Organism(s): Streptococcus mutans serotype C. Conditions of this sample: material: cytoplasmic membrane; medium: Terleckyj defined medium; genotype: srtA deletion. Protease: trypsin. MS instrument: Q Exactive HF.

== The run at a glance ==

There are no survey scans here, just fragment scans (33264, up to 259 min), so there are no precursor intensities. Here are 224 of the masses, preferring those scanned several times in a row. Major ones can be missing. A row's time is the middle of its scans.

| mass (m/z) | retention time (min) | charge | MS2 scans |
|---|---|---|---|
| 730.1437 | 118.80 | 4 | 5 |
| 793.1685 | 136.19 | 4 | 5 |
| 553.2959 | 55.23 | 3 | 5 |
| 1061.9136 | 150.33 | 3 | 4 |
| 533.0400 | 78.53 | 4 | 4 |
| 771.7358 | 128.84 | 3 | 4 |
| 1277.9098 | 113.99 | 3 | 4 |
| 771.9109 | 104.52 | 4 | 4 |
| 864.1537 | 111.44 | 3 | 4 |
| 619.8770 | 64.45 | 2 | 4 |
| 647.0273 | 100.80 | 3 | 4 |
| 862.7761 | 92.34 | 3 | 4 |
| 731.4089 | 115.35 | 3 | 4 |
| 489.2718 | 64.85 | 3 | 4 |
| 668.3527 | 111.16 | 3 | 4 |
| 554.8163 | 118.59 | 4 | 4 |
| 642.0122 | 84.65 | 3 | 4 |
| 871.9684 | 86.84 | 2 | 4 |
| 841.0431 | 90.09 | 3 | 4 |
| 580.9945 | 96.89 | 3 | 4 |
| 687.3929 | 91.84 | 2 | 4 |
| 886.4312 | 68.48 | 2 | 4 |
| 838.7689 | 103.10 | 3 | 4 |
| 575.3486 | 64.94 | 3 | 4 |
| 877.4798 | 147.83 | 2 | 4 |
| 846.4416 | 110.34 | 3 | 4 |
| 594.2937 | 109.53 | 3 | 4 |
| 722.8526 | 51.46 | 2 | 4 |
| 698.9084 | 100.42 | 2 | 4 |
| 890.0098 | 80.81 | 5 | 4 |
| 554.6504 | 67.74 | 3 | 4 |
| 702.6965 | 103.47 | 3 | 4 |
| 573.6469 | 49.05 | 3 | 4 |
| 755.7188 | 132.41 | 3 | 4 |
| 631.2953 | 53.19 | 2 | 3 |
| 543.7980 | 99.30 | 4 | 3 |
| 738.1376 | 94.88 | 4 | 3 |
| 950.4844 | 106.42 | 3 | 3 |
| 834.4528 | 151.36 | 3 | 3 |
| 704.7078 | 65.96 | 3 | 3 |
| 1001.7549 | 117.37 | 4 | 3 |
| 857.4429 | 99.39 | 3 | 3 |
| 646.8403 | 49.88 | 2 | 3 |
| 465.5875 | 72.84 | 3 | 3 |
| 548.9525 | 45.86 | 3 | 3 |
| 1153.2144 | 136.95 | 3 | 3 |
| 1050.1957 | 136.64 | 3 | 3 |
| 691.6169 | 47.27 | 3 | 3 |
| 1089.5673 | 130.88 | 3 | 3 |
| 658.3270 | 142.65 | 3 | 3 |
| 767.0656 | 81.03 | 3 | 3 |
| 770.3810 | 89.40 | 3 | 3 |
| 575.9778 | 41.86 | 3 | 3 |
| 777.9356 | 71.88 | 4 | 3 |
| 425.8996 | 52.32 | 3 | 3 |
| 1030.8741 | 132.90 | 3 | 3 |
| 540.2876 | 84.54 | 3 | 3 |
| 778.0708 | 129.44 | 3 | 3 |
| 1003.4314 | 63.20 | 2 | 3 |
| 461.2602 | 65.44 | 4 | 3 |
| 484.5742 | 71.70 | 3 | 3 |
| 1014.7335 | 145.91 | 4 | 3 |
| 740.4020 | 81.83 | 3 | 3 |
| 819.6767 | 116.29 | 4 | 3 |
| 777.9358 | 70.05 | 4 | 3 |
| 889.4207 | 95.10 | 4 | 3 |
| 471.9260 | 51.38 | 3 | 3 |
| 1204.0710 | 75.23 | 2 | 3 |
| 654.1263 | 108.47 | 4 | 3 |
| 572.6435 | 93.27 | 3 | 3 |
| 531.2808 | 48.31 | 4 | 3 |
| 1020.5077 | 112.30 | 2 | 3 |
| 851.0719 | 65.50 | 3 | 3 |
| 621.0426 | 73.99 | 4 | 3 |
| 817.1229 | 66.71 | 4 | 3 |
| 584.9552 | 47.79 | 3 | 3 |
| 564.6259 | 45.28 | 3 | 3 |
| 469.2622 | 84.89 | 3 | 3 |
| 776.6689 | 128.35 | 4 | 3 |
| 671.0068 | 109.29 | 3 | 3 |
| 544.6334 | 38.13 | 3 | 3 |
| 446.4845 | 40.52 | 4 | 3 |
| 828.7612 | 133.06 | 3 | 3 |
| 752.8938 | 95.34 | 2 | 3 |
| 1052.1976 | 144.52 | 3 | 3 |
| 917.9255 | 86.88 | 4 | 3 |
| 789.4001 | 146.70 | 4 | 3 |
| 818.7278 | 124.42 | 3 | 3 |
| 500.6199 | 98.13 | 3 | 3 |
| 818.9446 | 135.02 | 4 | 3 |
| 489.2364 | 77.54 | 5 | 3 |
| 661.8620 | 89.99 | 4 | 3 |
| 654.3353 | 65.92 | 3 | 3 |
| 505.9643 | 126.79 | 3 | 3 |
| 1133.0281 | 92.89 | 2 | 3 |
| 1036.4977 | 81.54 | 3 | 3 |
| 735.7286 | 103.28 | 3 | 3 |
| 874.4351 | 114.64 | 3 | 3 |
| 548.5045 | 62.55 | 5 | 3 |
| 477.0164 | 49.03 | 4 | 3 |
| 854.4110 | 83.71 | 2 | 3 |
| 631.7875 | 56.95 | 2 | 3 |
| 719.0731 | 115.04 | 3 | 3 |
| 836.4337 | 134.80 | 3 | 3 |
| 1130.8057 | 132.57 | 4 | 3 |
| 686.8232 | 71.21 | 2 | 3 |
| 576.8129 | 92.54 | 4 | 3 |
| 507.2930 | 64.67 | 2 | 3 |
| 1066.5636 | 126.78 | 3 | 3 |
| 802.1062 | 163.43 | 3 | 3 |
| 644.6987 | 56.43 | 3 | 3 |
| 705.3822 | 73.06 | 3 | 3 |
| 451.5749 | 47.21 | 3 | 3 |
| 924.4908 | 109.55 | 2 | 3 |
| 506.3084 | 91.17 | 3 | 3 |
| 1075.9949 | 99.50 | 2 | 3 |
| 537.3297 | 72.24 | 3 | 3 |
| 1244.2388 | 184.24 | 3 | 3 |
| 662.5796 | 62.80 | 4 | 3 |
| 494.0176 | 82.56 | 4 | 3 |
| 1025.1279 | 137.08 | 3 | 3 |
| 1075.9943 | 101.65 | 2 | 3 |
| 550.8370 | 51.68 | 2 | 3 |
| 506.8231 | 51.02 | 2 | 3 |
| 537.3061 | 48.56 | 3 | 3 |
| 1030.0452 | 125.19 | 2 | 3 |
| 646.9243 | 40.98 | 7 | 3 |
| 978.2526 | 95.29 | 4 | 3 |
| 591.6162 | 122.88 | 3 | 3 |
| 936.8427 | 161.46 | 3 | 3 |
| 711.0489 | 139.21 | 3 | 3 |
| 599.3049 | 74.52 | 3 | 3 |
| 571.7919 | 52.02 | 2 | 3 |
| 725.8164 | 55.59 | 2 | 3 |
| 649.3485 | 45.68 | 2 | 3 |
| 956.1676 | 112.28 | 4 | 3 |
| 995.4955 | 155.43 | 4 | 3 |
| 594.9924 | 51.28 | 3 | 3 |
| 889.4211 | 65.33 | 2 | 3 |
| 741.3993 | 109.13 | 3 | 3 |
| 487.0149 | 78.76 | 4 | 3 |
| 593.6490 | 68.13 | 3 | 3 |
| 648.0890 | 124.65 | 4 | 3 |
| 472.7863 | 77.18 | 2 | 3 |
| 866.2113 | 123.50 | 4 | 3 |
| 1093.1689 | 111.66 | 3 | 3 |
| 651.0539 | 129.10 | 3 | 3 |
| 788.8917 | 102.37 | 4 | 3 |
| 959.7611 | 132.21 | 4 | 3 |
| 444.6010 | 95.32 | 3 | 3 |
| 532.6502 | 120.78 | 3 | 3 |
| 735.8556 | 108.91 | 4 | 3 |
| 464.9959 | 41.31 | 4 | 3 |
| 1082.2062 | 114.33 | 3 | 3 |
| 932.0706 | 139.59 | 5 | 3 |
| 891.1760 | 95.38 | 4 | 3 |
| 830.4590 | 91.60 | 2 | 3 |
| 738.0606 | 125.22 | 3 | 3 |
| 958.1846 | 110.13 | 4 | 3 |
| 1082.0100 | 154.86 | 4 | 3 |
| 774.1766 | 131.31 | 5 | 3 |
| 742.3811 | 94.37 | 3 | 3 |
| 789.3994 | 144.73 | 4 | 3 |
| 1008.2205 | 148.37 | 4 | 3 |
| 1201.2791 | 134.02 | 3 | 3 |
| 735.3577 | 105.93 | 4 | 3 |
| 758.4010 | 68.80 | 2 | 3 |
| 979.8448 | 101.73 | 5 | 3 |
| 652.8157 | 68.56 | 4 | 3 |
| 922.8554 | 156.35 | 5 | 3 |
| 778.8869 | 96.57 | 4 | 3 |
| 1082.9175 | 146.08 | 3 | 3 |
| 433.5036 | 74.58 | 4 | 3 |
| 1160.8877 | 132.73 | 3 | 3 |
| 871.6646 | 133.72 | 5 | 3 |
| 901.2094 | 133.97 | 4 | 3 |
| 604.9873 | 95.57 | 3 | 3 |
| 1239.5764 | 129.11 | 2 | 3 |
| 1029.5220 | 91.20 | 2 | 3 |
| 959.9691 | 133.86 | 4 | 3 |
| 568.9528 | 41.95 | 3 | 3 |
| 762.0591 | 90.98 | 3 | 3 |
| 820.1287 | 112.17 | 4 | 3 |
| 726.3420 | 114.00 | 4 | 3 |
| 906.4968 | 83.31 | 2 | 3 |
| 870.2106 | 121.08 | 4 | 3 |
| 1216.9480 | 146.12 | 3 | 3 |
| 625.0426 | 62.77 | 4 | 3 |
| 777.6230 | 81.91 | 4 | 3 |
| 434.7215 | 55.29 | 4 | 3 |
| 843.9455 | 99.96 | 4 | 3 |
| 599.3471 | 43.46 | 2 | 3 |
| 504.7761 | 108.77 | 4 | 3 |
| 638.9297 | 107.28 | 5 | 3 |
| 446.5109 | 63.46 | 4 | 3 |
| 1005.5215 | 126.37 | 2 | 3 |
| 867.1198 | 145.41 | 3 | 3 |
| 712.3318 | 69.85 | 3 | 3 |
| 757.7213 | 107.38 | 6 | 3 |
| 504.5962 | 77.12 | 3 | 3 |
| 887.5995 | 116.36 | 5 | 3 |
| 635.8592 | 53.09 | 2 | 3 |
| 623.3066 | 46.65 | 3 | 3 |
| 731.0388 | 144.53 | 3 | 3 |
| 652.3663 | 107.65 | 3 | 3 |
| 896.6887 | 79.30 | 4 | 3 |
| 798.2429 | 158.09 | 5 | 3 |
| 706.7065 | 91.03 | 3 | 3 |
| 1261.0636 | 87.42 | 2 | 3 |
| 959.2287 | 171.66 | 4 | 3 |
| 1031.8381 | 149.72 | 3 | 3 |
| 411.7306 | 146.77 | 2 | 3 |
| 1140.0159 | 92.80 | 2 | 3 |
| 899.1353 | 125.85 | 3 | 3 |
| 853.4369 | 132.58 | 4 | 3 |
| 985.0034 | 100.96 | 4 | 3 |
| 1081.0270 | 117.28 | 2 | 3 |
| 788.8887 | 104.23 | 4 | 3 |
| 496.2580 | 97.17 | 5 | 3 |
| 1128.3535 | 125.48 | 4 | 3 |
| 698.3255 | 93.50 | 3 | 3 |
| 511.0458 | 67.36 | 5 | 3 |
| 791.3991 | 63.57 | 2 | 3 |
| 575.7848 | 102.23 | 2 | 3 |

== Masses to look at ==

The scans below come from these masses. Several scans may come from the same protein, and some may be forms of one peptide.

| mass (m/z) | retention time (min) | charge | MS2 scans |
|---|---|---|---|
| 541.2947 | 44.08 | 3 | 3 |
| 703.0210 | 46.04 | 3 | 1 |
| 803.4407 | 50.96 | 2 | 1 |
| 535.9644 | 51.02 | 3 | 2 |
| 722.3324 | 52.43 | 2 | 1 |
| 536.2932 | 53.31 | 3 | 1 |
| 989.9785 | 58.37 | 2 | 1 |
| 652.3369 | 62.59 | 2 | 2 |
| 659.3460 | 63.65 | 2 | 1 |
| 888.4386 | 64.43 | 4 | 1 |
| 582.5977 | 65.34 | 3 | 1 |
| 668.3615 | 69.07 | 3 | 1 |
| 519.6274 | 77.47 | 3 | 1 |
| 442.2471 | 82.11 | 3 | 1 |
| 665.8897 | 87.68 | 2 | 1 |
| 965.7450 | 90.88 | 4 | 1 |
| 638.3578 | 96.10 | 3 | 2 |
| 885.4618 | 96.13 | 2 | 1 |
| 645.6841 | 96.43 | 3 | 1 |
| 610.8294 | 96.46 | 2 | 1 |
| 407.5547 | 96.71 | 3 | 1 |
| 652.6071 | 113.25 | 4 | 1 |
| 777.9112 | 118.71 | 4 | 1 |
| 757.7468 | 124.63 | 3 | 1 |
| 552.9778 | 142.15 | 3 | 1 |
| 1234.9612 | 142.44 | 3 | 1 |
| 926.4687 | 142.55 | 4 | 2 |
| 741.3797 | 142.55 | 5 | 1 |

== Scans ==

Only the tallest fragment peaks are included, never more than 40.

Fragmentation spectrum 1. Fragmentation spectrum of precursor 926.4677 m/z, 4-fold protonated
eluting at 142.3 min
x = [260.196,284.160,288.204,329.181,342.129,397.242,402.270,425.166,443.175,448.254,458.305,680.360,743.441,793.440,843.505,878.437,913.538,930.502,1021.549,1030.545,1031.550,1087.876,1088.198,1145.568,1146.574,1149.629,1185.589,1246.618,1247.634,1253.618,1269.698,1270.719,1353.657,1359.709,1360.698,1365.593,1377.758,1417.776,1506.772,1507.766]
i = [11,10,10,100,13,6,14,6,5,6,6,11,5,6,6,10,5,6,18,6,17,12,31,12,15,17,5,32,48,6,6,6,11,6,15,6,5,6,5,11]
Assigned peaks: 260.196 is y2, 329.181 is b3, 342.129 is internal PED, 402.270 is y4, 443.175 is internal PEDT, 680.360 is y6, 793.440 is y7, 1021.549 is y9, 1087.876 is y28(3+), 1253.618 is y21(2+), 1353.657 is y23(2+), 1377.758 is y12
Matches:
- TNLLPEDTISLHDIEDLNYEDIKDLLYDAALK [0.90]
Source protein: Protein translocase subunit SecA (secA, Q8DSF0)

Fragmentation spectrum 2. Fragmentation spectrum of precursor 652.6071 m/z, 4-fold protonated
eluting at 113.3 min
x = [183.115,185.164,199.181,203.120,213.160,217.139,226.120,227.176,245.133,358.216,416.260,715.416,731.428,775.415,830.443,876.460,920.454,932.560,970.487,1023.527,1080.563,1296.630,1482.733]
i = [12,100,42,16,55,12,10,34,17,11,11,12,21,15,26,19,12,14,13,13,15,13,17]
Assigned peaks: 185.164 is a2, 199.181 is internal LI-CO, 213.160 is b2, 217.139 is internal LM-CO, 227.176 is internal LI, 245.133 is internal LM, 358.216 is internal ILM, 416.260 is y3, 715.416 is y6, 830.443 is y7, 920.454 is y15(2+), 1080.563 is y9, 1296.630 is y11, 1482.733 is y12
Matches:
- VLILMVVDNKWTDHIDALDQLR [0.90]
Source protein: Protein translocase subunit SecA (secA, Q8DSF0)

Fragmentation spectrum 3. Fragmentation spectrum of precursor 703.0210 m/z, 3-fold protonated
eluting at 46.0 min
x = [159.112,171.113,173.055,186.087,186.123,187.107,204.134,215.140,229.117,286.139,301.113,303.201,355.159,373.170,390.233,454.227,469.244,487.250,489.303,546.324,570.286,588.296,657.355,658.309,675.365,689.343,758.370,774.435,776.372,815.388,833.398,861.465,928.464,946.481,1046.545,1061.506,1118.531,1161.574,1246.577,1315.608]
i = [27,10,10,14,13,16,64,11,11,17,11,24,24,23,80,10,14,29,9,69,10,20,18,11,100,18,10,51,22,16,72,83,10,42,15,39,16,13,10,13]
Assigned peaks: 171.113 is internal GL, 173.055 is internal GD, 186.087 is internal GQ, 186.123 is b2, 187.107 is y2-NH3, 204.134 is y2, 229.117 is internal LD, 286.139 is b6-NH3(2+), 301.113 is internal DGQ, 303.201 is y3, 373.170 is internal SGLD, 390.233 is y4, 469.244 is b5-H2O, 487.250 is b5, 489.303 is y5, 546.324 is y6, 570.286 is b6-H2O, 588.296 is b6, 657.355 is y7-H2O, 658.309 is b14-H2O(2+), 675.365 is y7, 689.343 is b7, 758.370 is b8-H2O, 774.435 is y8, 776.372 is b8, 815.388 is b9-H2O, 833.398 is b9, 861.465 is y9, 928.464 is b10-H2O, 946.481 is b10, 1046.545 is y11, 1061.506 is b11, 1118.531 is b12, 1161.574 is y12, 1246.577 is b13, 1315.608 is b14-H2O
Matches:
- KGDSVTTSGLDGQSVEGVSVGK [0.99]
Source protein: Cell shape-determining protein MreC (mreC, A0AAX1K1D3)

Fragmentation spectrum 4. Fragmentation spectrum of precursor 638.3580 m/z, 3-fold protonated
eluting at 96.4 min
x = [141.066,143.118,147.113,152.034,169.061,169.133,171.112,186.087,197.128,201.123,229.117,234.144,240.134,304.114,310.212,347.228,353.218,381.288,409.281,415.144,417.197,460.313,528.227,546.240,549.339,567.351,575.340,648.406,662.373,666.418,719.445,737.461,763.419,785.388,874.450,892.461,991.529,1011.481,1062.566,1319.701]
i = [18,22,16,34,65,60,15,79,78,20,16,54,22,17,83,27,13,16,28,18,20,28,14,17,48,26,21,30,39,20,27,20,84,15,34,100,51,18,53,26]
Assigned peaks: 143.118 is internal VA-CO, 147.113 is y1, 169.061 is b2-NH3, 169.133 is internal PV-CO, 171.112 is internal VA, 186.087 is b2, 197.128 is internal PV, 201.123 is internal TV, 229.117 is internal VE, 234.144 is y2, 304.114 is internal TSD, 310.212 is internal PVL, 347.228 is y3, 409.281 is internal PVLV, 417.197 is internal VETS, 460.313 is y4, 567.351 is internal PVLVGT, 575.340 is y5, 662.373 is y6, 763.419 is y7, 874.450 is y8-H2O, 892.461 is y8, 991.529 is y9, 1062.566 is y10, 1319.701 is y13
Matches:
- GQPVLVGTVAVETSDLISK [0.99]
Source protein: Protein translocase subunit SecA (secA, Q8DSF0)

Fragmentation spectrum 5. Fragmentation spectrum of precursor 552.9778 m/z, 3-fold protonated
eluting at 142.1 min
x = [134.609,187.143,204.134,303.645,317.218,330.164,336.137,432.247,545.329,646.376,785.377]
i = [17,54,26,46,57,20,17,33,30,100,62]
Assigned peaks: 204.134 is y2, 317.218 is y3, 330.164 is internal TID, 432.247 is y4, 545.329 is y5, 646.376 is y6, 785.377 is b7
Matches:
- SPVSWLDILTIDLGK [0.90]
Source protein: Cell shape-determining protein MreC (mreC, A0AAX1K1D3)

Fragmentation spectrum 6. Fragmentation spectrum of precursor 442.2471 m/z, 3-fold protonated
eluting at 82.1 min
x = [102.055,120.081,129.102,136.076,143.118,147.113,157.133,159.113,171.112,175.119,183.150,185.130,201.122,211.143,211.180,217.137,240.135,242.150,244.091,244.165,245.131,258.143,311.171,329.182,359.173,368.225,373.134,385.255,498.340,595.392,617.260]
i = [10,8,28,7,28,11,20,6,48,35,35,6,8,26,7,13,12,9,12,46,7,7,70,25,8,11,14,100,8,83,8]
Assigned peaks: 102.055 is imm. E, 175.119 is y1, 217.137 is a2, 245.131 is b2, 359.173 is b3, 368.225 is y3-NH3, 373.134 is internal NEE, 385.255 is y3, 498.340 is y4, 595.392 is y5, 617.260 is b5
Matches:
- MINEELPLPLR [0.99]
Source protein: Guanylate kinase (gmk, Q8DVK6)

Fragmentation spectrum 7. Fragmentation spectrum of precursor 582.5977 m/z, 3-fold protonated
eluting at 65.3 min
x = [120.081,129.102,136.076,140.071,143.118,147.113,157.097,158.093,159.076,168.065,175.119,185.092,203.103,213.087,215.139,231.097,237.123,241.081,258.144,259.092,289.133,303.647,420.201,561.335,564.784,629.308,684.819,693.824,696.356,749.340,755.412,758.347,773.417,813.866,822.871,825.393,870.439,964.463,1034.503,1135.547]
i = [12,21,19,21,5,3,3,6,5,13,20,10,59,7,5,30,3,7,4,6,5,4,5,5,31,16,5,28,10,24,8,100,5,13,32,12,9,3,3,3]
Assigned peaks: 120.081 is imm. F, 136.076 is imm. Y, 158.093 is y1-NH3, 175.119 is y1, 203.103 is a2, 213.087 is b2-H2O, 231.097 is b2, 241.081 is internal EE-H2O, 259.092 is internal EE, 289.133 is y2-NH3, 420.201 is y3, 564.784 is y8(2+), 629.308 is y9(2+), 684.819 is y10-H2O(2+), 693.824 is y10(2+), 696.356 is y5, 749.340 is y11-H2O(2+), 758.347 is y11(2+), 813.866 is y12-H2O(2+), 822.871 is y12(2+), 825.393 is y6, 964.463 is y7-NH3
Matches:
- TEEEEFREIYNMR [0.99]
Source protein: Protein translocase subunit SecA (secA, Q8DSF0)

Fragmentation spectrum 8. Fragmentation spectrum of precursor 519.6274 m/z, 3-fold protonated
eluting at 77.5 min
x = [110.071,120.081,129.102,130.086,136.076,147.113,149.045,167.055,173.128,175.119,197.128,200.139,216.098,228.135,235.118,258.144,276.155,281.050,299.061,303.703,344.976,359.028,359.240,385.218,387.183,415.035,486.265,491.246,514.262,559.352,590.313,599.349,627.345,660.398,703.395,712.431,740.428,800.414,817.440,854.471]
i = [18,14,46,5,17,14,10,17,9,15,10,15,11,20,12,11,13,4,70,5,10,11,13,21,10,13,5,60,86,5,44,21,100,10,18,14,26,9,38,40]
Assigned peaks: 129.102 is y1-H2O, 130.086 is y1-NH3, 147.113 is y1, 200.139 is internal IN-CO, 216.098 is internal SQ, 228.135 is internal IN, 258.144 is y2-H2O, 276.155 is y2, 385.218 is b3, 387.183 is y3-NH3, 486.265 is a4, 491.246 is y4, 514.262 is b4, 590.313 is y5, 599.349 is a5, 627.345 is b5, 703.395 is y6, 712.431 is a6, 740.428 is b6, 800.414 is y7-NH3, 817.440 is y7, 854.471 is b7
Matches:
- RLDEIINLVSQEK [0.99]
Source protein: Lactose phosphotransferase system repressor (IGS65_005465, A0AAX1K0S1)

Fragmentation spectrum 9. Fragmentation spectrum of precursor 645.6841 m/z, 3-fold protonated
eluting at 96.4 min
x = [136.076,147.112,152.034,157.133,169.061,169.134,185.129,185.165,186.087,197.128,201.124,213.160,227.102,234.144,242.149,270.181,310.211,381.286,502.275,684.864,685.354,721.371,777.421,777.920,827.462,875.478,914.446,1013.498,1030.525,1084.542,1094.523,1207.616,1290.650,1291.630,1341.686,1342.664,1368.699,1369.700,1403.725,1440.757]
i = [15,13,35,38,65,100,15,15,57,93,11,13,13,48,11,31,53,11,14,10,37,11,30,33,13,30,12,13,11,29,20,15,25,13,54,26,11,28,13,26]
Compared with scan 4, the neutral mass is about 21.98 Da heavier. Shared peaks include scan 4's b2, y1 and y2. Moved by the same mass: that scan's y8 to 914.446, y9 to 1013.498, y10 to 1084.542, y13 to 1341.686.
Assigned peaks: 147.112 is y1, 169.061 is b2-NH3, 186.087 is b2, 234.144 is y2, 270.181 is internal LVG, 310.211 is internal PVL, 777.421 is y15(2+), 777.920 is y15(2+) isotope, 875.478 is y17(2+), 914.446 is y8, 1013.498 is y9, 1084.542 is y10, 1341.686 is y13, 1440.757 is y14
Matches:
- GQPVLVGTVAVETSDLISK with a sodium ion in place of a proton (+21.982 Da); the site is not settled [0.90]
Source protein: Protein translocase subunit SecA (secA, Q8DSF0)

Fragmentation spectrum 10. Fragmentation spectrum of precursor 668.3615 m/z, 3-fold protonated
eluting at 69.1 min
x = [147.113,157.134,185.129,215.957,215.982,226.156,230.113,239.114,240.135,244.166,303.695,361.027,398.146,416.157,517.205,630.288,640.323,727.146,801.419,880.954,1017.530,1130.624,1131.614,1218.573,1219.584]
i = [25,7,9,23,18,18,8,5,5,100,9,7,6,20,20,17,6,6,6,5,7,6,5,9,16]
Assigned peaks: 147.113 is y1, 157.134 is a2, 185.129 is b2, 226.156 is y2-H2O, 230.113 is internal TQ, 239.114 is internal TH, 244.166 is y2, 416.157 is internal HYD, 517.205 is internal THYD, 1130.624 is b11
Matches:
- IATQKGDVFGILTHYDPK [0.90]
Source protein: Cell shape-determining protein MreC (mreC, A0AAX1K1D3)

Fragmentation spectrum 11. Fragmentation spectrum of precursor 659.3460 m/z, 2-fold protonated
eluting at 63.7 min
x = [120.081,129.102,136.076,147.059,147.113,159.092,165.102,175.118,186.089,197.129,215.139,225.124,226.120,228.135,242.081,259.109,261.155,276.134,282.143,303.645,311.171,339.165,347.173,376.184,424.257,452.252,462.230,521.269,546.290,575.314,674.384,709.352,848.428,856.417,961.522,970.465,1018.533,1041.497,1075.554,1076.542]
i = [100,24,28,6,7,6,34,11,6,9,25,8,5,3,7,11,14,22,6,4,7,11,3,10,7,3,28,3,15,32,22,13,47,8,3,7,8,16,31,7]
Assigned peaks: 175.118 is y1, 215.139 is a2, 225.124 is b2-H2O, 228.135 is internal LGG, 282.143 is b3-H2O, 339.165 is b4-H2O, 452.252 is b5-H2O, 462.230 is y4, 575.314 is y5, 674.384 is y6, 848.428 is y7, 1018.533 is y9, 1075.554 is y10
Matches:
- ELGGLC[Propionamide]VIGTER [0.90]
Source protein: Protein translocase subunit SecA (secA, Q8DSF0)

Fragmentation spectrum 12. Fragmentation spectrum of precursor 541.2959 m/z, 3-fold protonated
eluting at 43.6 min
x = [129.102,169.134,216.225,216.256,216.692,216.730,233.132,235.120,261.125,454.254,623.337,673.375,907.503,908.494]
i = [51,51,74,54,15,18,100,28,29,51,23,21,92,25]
Assigned peaks: 129.102 is y1-H2O, 233.132 is a2, 235.120 is internal PH, 261.125 is b2, 454.254 is y8(2+), 623.337 is y12-NH3(2+), 673.375 is y6, 907.503 is y8
Matches:
- M[Oxidation]LVQAGVPHEVLNAK [0.60]
Source protein: Protein translocase subunit SecA (secA, Q8DSF0), if the peptide is right

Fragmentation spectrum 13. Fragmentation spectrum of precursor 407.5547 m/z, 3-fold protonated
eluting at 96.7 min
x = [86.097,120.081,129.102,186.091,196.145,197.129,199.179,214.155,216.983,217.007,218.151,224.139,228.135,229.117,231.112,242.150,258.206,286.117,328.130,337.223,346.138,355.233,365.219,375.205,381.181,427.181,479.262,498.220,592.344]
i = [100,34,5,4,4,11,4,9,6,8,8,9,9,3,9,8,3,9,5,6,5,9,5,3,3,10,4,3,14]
Assigned peaks: 86.097 is imm. L/I, 120.081 is imm. F, 129.102 is y1-H2O, 218.151 is y2, 228.135 is internal LN, 229.117 is internal LD, 365.219 is y3, 375.205 is internal LNF, 427.181 is b4-H2O, 479.262 is y4, 498.220 is b5-H2O, 592.344 is y5
Matches:
- ESLDAILNFAK [0.90]
Source protein: Protein translocase subunit SecA (secA, Q8DSF0)

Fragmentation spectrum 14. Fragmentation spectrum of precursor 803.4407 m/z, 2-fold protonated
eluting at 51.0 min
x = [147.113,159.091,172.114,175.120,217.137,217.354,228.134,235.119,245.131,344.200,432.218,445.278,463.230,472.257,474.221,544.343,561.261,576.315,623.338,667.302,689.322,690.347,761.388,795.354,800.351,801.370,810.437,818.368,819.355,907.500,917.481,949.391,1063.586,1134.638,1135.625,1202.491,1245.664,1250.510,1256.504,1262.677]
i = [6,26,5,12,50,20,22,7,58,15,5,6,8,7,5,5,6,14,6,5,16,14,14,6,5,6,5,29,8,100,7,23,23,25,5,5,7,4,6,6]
Assigned peaks: 147.113 is y1, 217.137 is a2, 228.134 is internal VQ, 235.119 is internal PH, 245.131 is b2, 344.200 is b3, 445.278 is y4, 463.230 is internal VPHE, 472.257 is b4, 544.343 is y5, 576.315 is internal PHEVL, 623.338 is y12-NH3(2+), 810.437 is y7, 907.500 is y8, 1063.586 is y10, 1245.664 is y12-NH3, 1262.677 is y12
Matches:
- MLVQAGVPHEVLNAK [0.99]
Source protein: Protein translocase subunit SecA (secA, Q8DSF0)
Likely interfering peptide: IGETHEGASQM[Oxidation]DWMEQEQER (3+), giving 175.120 is y1, 432.218 is y3, 561.261 is y4, 667.302 is b6, 689.322 is y5, 1250.510 is y9

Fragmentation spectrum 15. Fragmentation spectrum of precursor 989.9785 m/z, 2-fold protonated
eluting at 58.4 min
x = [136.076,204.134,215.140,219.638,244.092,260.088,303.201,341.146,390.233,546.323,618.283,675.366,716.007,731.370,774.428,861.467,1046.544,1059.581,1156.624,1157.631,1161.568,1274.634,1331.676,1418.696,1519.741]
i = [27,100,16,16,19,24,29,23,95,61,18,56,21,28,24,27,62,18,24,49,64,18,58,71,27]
Relative to scan 3, this peptide measures about 128.10 Da lighter. Recurring here: that scan's y3, y4, y6, y7, y8, y9, y11 and y12.
Assigned peaks: 204.134 is y2, 260.088 is b3, 303.201 is y3, 341.146 is b4-H2O, 390.233 is y4, 546.323 is y6, 675.366 is y7, 774.428 is y8, 861.467 is y9, 1046.544 is y11, 1161.568 is y12, 1331.676 is y14, 1418.696 is y15, 1519.741 is y16
Matches:
- GDSVTTSGLDGQSVEGVSVGK [0.99]
Source protein: Cell shape-determining protein MreC (mreC, A0AAX1K1D3)

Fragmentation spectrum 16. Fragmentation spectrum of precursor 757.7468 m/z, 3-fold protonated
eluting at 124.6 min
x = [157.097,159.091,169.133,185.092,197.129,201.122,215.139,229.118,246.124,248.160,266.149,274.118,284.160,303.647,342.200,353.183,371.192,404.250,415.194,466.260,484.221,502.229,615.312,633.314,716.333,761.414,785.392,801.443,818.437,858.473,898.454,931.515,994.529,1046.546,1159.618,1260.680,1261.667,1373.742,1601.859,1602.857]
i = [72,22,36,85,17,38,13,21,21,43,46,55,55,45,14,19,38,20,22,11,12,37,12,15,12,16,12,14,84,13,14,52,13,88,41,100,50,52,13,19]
Against scan 5, the neutral mass is about 614.31 Da heavier. The peaks in common include that scan's b7. Shifted by that mass: that scan's y2 to 818.437 (y8 here), y3 to 931.515 (y9 here), y4 to 1046.546 (y10 here), y5 to 1159.618 (y11 here), y6 to 1260.680 (y12 here).
Assigned peaks: 157.097 is a2, 159.091 is imm. W, 169.133 is internal PV-CO, 185.092 is b2, 197.129 is internal PV, 201.122 is internal VT, 215.139 is internal LT, 229.118 is internal LD, 246.124 is internal SW-CO, 248.160 is y2, 266.149 is b3-H2O, 274.118 is internal SW, 284.160 is b3, 342.200 is internal LDI, 353.183 is b4-H2O, 371.192 is b4, 404.250 is y4, 415.194 is internal WLD, 466.260 is y9(2+), 502.229 is internal SWLD, 615.312 is y6-H2O, 633.314 is y6, 761.414 is y7, 785.392 is b7, 801.443 is y15(2+), 818.437 is y8, 898.454 is b8, 931.515 is y9, 994.529 is y18(2+), 1046.546 is y10, 1159.618 is y11, 1260.680 is y12, 1373.742 is y13, 1601.859 is y15, 1602.857 is y15 isotope
Matches:
- SPVSWLDILTIDLGKNDGVTK [0.99]
Source protein: Cell shape-determining protein MreC (mreC, A0AAX1K1D3)

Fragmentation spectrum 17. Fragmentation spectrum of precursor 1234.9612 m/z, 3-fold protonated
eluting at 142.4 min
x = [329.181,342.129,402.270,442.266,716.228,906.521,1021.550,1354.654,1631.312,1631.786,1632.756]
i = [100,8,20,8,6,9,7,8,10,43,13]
Same neutral mass as scan 1, at another charge and at about the same time. Shared peaks include scan 1's b3, y4 and y9.
Assigned peaks: 329.181 is b3, 342.129 is internal PED, 402.270 is y4, 442.266 is b4, 906.521 is y8, 1021.550 is y9, 1631.312 is y28(2+)
Matches:
- TNLLPEDTISLHDIEDLNYEDIKDLLYDAALK [0.60]
Source protein: Protein translocase subunit SecA (secA, Q8DSF0), if the peptide is right

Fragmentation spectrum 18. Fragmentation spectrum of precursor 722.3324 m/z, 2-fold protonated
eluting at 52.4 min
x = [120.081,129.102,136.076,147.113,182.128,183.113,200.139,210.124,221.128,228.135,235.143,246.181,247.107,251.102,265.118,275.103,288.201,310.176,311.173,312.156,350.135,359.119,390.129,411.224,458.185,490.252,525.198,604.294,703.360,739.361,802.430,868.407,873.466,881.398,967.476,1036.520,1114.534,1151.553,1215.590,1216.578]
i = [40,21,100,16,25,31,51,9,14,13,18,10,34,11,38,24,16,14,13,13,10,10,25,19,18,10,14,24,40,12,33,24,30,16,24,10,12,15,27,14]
Assigned peaks: 129.102 is y1-H2O, 136.076 is imm. Y, 147.113 is y1, 246.181 is y2, 265.118 is a2, 275.103 is b2-H2O, 350.135 is internal DYA, 359.119 is internal NDE, 390.129 is b3-H2O, 458.185 is internal VNDE, 490.252 is y4, 604.294 is y5, 703.360 is y6, 802.430 is y7, 873.466 is y8, 1036.520 is y9, 1151.553 is y10
Matches:
- EYDYAVVNDEVK [0.99]
Source protein: Guanylate kinase (gmk, Q8DVK6)

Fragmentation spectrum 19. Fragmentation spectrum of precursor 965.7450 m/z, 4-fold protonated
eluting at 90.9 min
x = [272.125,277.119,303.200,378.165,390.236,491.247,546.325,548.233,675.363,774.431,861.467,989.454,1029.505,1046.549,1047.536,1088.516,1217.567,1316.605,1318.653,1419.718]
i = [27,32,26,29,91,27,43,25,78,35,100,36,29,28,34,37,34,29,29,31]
Assigned peaks: 272.125 is b3-H2O, 277.119 is internal FE, 303.200 is y3, 378.165 is internal TFE, 390.236 is y4, 491.247 is internal TFEI, 546.325 is y6, 548.233 is b5-H2O, 675.363 is y7, 774.431 is y8, 861.467 is y9, 1029.505 is y11-NH3, 1046.549 is y11
Matches:
- TSTFEITQLTSSLDVKKGDSVTTSGLDGQSVEGVSVGK at M+2 [0.60]
Source protein: Cell shape-determining protein MreC (mreC, A0AAX1K1D3), if the peptide is right

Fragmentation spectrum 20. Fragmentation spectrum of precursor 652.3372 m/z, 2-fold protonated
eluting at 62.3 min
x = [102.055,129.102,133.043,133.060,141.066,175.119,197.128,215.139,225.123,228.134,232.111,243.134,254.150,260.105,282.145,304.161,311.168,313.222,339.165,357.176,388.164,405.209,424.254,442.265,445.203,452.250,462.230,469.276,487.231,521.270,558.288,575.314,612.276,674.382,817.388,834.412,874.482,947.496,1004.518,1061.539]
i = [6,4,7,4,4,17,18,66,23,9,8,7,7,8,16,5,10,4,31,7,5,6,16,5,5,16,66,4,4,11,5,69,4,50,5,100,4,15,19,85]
Compared with scan 11, the neutral mass is about 14.02 Da lighter. Recurring here: scan 11's y1, y4, y5 and y6. Shifted by that mass: that scan's y7 to 834.412, y9 to 1004.518, y10 to 1061.539.
Assigned peaks: 102.055 is a1, 133.043 is imm. C(cam), 175.119 is y1, 215.139 is a2, 225.123 is b2-H2O, 228.134 is internal LGG, 232.111 is internal C[Carbamidomethyl]V-CO, 243.134 is b2, 260.105 is internal C[Carbamidomethyl]V, 282.145 is b3-H2O, 304.161 is y2, 339.165 is b4-H2O, 357.176 is b4, 388.164 is internal GGLC[Carbamidomethyl], 405.209 is y3, 445.203 is y4-NH3, 452.250 is b5-H2O, 462.230 is y4, 558.288 is y5-NH3, 575.314 is y5, 612.276 is b6-H2O, 674.382 is y6, 817.388 is y7-NH3, 834.412 is y7, 947.496 is y8, 1004.518 is y9, 1061.539 is y10
Matches:
- ELGGLC[Carbamidomethyl]VIGTER [0.99]
Source protein: Protein translocase subunit SecA (secA, Q8DSF0)

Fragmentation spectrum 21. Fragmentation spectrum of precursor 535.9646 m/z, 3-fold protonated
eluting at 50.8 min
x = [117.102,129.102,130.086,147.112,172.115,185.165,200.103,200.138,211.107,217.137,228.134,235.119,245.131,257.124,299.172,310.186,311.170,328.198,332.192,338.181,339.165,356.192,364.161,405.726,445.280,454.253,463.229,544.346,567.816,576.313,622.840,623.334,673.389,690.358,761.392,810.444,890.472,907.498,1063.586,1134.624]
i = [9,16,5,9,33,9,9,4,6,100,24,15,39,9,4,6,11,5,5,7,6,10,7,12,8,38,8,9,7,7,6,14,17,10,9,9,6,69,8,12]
The same neutral mass as scan 14, in a different charge state and at about the same time. The peaks in common include that scan's b2, y1, y4, y5, y7, y8 and y10.
Assigned peaks: 129.102 is y1-H2O, 130.086 is y1-NH3, 147.112 is y1, 200.103 is internal QA, 200.138 is y2-H2O, 217.137 is a2, 228.134 is internal VQ, 235.119 is internal PH, 245.131 is b2, 257.124 is internal QAG, 299.172 is internal VQA, 332.192 is y3, 356.192 is internal VQAG, 364.161 is internal PHE, 405.726 is y7(2+), 445.280 is y4, 454.253 is y8(2+), 463.229 is internal VPHE, 544.346 is y5, 567.816 is y11(2+), 576.313 is internal PHEVL, 622.840 is y12-H2O(2+), 623.334 is y12-NH3(2+), 673.389 is y6, 690.358 is internal PHEVLN, 810.444 is y7, 890.472 is y8-NH3, 907.498 is y8, 1063.586 is y10, 1134.624 is y11
Matches:
- MLVQAGVPHEVLNAK [0.99]
Source protein: Protein translocase subunit SecA (secA, Q8DSF0)

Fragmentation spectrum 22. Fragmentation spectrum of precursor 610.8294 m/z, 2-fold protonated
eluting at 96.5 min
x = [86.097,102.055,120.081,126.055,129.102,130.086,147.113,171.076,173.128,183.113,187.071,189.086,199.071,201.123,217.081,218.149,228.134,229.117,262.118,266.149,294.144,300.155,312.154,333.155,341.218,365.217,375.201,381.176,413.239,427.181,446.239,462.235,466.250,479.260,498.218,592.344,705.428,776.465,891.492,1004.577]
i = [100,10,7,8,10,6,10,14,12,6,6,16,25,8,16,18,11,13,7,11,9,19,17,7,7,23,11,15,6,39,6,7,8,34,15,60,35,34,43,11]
Same neutral mass as scan 13, at another charge and at about the same time. Recurring here: scan 13's y2, y3, y4 and y5.
Assigned peaks: 86.097 is imm. L/I, 102.055 is a1, 120.081 is imm. F, 129.102 is y1-H2O, 130.086 is y1-NH3, 147.113 is y1, 187.071 is internal DA, 189.086 is a2, 199.071 is b2-H2O, 201.123 is y2-NH3, 217.081 is b2, 218.149 is y2, 228.134 is internal LN, 229.117 is internal LD, 262.118 is internal NF, 300.155 is internal LDA, 312.154 is b3-H2O, 333.155 is internal NFA, 341.218 is internal ILN, 365.217 is y3, 375.201 is internal LNF, 413.239 is internal LDAI, 427.181 is b4-H2O, 446.239 is internal LNFA, 462.235 is y4-NH3, 479.260 is y4, 498.218 is b5-H2O, 592.344 is y5, 705.428 is y6, 776.465 is y7, 891.492 is y8, 1004.577 is y9
Matches:
- ESLDAILNFAK [0.99]
Source protein: Protein translocase subunit SecA (secA, Q8DSF0)

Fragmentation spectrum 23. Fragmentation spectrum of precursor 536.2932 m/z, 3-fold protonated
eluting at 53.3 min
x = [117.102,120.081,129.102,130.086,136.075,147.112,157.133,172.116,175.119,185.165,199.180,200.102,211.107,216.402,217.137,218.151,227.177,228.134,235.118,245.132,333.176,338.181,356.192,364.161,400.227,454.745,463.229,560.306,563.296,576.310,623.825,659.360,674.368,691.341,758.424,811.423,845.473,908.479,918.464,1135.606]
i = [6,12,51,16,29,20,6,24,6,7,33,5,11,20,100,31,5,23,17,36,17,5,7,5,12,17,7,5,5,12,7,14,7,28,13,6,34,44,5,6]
Compared with scan 21, the neutral mass is about 0.99 Da heavier. The peaks in common include that scan's b2 and y1. Moved by the same mass, divided by the ion's charge: scan 21's y3 to 333.176, y6 to 674.368, y7 to 811.423, y8 to 908.479, y8(2+) to 454.745.
Assigned peaks: 129.102 is y1-H2O, 130.086 is y1-NH3, 147.112 is y1, 200.102 is internal QA, 217.137 is a2, 218.151 is y2, 228.134 is internal VQ, 235.118 is internal PH, 245.132 is b2, 333.176 is y3, 356.192 is internal VQAG, 364.161 is internal PHE, 454.745 is y8(2+), 463.229 is internal VPHE, 576.310 is internal PHEVL, 623.825 is y12-NH3(2+), 674.368 is y6, 691.341 is internal PHEVLN[Deamidated], 811.423 is y7, 908.479 is y8, 1135.606 is y11
Matches:
- MLVQAGVPHEVLN[Deamidated]AK [0.99]
Source protein: Protein translocase subunit SecA (secA, Q8DSF0)

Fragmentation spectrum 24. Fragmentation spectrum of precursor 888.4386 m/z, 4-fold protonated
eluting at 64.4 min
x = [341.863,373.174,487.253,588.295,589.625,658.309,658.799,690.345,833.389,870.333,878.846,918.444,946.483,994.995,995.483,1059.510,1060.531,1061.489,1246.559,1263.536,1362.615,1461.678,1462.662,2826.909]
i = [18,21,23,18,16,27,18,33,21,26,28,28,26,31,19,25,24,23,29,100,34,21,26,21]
Assigned peaks: 487.253 is b5, 588.295 is b6, 658.309 is b14-H2O(2+), 658.799 is b14-NH3(2+), 690.345 is y6, 833.389 is b9, 918.444 is y8, 946.483 is b10, 994.995 is y19(2+), 1059.510 is y20(2+), 1061.489 is b11, 1246.559 is b13, 1263.536 is y11, 1362.615 is y12, 1461.678 is y13
Matches:
- KGDSVTTSGLDGQSVEGVSVGKVVSEENNSNNLSR at M+1 [0.90]
Source protein: Cell shape-determining protein MreC (mreC, A0AAX1K1D3)

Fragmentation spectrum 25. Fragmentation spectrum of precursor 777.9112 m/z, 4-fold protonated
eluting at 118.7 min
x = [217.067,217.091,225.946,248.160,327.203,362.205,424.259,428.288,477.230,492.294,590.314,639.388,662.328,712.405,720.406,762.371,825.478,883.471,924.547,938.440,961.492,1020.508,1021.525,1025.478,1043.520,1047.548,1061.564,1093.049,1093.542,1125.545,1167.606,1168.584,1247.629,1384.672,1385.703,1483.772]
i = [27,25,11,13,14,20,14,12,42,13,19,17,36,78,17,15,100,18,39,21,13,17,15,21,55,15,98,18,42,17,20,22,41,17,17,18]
Assigned peaks: 248.160 is y2, 327.203 is internal VNL, 362.205 is y3, 477.230 is y4, 590.314 is y5, 712.405 is b7, 825.478 is b8, 924.547 is b9, 1043.520 is y18(2+), 1061.564 is y9, 1093.049 is y19(2+), 1093.542 is y19(2+) isotope, 1247.629 is y10, 1483.772 is y12
Matches:
- SVSKPVNLVVSSADEIVHWPFQVIDNTK [0.90]
Source protein: Cell shape-determining protein MreC (mreC, A0AAX1K1D3)

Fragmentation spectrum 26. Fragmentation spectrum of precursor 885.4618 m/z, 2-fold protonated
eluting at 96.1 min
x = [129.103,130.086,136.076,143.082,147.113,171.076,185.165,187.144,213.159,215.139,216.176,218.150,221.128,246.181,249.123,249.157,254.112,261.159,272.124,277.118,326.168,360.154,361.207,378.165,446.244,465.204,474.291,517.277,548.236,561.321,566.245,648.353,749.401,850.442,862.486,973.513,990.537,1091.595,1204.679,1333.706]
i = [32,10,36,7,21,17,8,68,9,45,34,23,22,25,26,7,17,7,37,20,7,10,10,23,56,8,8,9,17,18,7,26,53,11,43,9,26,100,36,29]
Assigned peaks: 129.103 is y1-H2O, 130.086 is y1-NH3, 147.113 is y1, 171.076 is b2-H2O, 187.144 is internal IT-CO, 215.139 is internal IT, 221.128 is internal TF-CO, 246.181 is y2, 249.123 is internal TF, 272.124 is b3-H2O, 277.118 is internal FE, 360.154 is internal TFE-H2O, 361.207 is y3, 378.165 is internal TFE, 474.291 is y4, 548.236 is b5-H2O, 561.321 is y5, 566.245 is b5, 648.353 is y6, 749.401 is y7, 862.486 is y8, 973.513 is y9-NH3, 990.537 is y9, 1091.595 is y10, 1204.679 is y11, 1333.706 is y12
Matches:
- TSTFEITQLTSSLDVK [0.99]
Source protein: Cell shape-determining protein MreC (mreC, A0AAX1K1D3)

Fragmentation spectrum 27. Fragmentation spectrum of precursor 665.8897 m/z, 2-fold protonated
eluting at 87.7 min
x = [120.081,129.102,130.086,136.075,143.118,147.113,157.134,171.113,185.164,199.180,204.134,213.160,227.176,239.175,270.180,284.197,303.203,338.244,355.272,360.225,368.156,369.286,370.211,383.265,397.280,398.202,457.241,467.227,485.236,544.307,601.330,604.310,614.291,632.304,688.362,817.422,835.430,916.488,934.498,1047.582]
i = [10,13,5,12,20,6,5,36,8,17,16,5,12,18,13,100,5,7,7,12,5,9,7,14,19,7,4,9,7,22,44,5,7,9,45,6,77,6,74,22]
Assigned peaks: 120.081 is imm. F, 129.102 is y1-H2O, 130.086 is y1-NH3, 143.118 is a2, 147.113 is y1, 171.113 is b2, 185.164 is internal IV-CO, 199.180 is internal LL-CO, 204.134 is y2, 213.160 is internal IV, 227.176 is internal LL, 284.197 is b3, 303.203 is y3, 360.225 is y4, 369.286 is a4, 397.280 is b4, 398.202 is internal PSGVG, 544.307 is y6, 601.330 is y7, 688.362 is y8, 817.422 is y9-H2O, 835.430 is y9, 916.488 is y10-H2O, 934.498 is y10, 1047.582 is y11
Matches:
- GLLIVFSGPSGVGK [0.99]
Source protein: Guanylate kinase (gmk, Q8DVK6)

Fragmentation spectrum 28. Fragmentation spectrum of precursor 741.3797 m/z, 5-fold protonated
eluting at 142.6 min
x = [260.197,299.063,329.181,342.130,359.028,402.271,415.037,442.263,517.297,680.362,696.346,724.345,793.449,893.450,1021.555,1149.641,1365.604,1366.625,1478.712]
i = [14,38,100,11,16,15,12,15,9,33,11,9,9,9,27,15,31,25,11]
The same neutral mass as scan 1, in a different charge state and at about the same time. Shared peaks include that scan's b3, y2, y4, y6, y7 and y9.
Assigned peaks: 260.197 is y2, 329.181 is b3, 342.130 is internal PED, 402.271 is y4, 442.263 is b4, 517.297 is y5, 680.362 is y6, 793.449 is y7, 1021.555 is y9, 1149.641 is y10
Matches:
- TNLLPEDTISLHDIEDLNYEDIKDLLYDAALK [0.90]
Source protein: Protein translocase subunit SecA (secA, Q8DSF0)

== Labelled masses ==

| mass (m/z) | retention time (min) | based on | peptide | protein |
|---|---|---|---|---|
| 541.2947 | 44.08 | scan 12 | M[Oxidation]LVQAGVPHEVLNAK (uncertain) | secA, if the peptide is right |
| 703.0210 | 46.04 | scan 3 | KGDSVTTSGLDGQSVEGVSVGK | mreC |
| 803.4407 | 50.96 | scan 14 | MLVQAGVPHEVLNAK | secA |
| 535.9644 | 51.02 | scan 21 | MLVQAGVPHEVLNAK | secA |
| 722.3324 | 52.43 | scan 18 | EYDYAVVNDEVK | gmk |
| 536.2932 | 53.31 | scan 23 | MLVQAGVPHEVLN[Deamidated]AK | secA |
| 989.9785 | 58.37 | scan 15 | GDSVTTSGLDGQSVEGVSVGK | mreC |
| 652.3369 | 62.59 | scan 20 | ELGGLC[Carbamidomethyl]VIGTER | secA |
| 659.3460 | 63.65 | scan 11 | ELGGLC[Propionamide]VIGTER | secA |
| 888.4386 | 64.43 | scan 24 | KGDSVTTSGLDGQSVEGVSVGKVVSEENNSNNLSR at M+1 | mreC |
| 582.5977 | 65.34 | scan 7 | TEEEEFREIYNMR | secA |
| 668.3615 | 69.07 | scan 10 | IATQKGDVFGILTHYDPK | mreC |
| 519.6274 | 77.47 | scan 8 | RLDEIINLVSQEK | Lactose phosphotransferase system repressor (A0AAX1K0S1) |
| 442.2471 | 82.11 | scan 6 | MINEELPLPLR | gmk |
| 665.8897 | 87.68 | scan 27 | GLLIVFSGPSGVGK | gmk |
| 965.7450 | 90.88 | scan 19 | TSTFEITQLTSSLDVKKGDSVTTSGLDGQSVEGVSVGK at M+2 (uncertain) | mreC, if the peptide is right |
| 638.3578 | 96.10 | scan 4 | GQPVLVGTVAVETSDLISK | secA |
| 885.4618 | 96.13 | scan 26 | TSTFEITQLTSSLDVK | mreC |
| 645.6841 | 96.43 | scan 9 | GQPVLVGTVAVETSDLISK with a sodium ion in place of a proton (+21.982 Da); the site is not settled | secA |
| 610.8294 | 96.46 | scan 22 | ESLDAILNFAK | secA |
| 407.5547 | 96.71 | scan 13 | ESLDAILNFAK | secA |
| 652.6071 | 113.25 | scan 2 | VLILMVVDNKWTDHIDALDQLR | secA |
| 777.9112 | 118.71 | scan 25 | SVSKPVNLVVSSADEIVHWPFQVIDNTK | mreC |
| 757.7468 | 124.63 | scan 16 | SPVSWLDILTIDLGKNDGVTK | mreC |
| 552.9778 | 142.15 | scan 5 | SPVSWLDILTIDLGK | mreC |
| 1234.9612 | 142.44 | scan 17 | TNLLPEDTISLHDIEDLNYEDIKDLLYDAALK (uncertain) | secA, if the peptide is right |
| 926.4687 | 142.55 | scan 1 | TNLLPEDTISLHDIEDLNYEDIKDLLYDAALK | secA |
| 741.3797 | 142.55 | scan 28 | TNLLPEDTISLHDIEDLNYEDIKDLLYDAALK | secA |

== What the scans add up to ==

- Scans 1, 2, 4, 7, 9, 11, 13, 14, 20, 21, 22, 23 and 28: 7 peptides of Protein translocase subunit SecA (secA, Q8DSF0). These scans cover residues 377-389, 430-463, 502-513, 652-694 and 715-736 of its 839 residues. Scans 12 and 17 may belong here too.
- Scans 3, 5, 10, 15, 16, 24, 25 and 26: 8 peptides of Cell shape-determining protein MreC (mreC, A0AAX1K1D3). These scans cover residues 36-63, 123-143 and 183-251 of its 272 residues. Scan 19 may belong here too.
- Scans 6, 18 and 27: 3 peptides of Guanylate kinase (gmk, Q8DVK6). These scans cover residues 5-18, 162-173 and 200-210 of its 210 residues.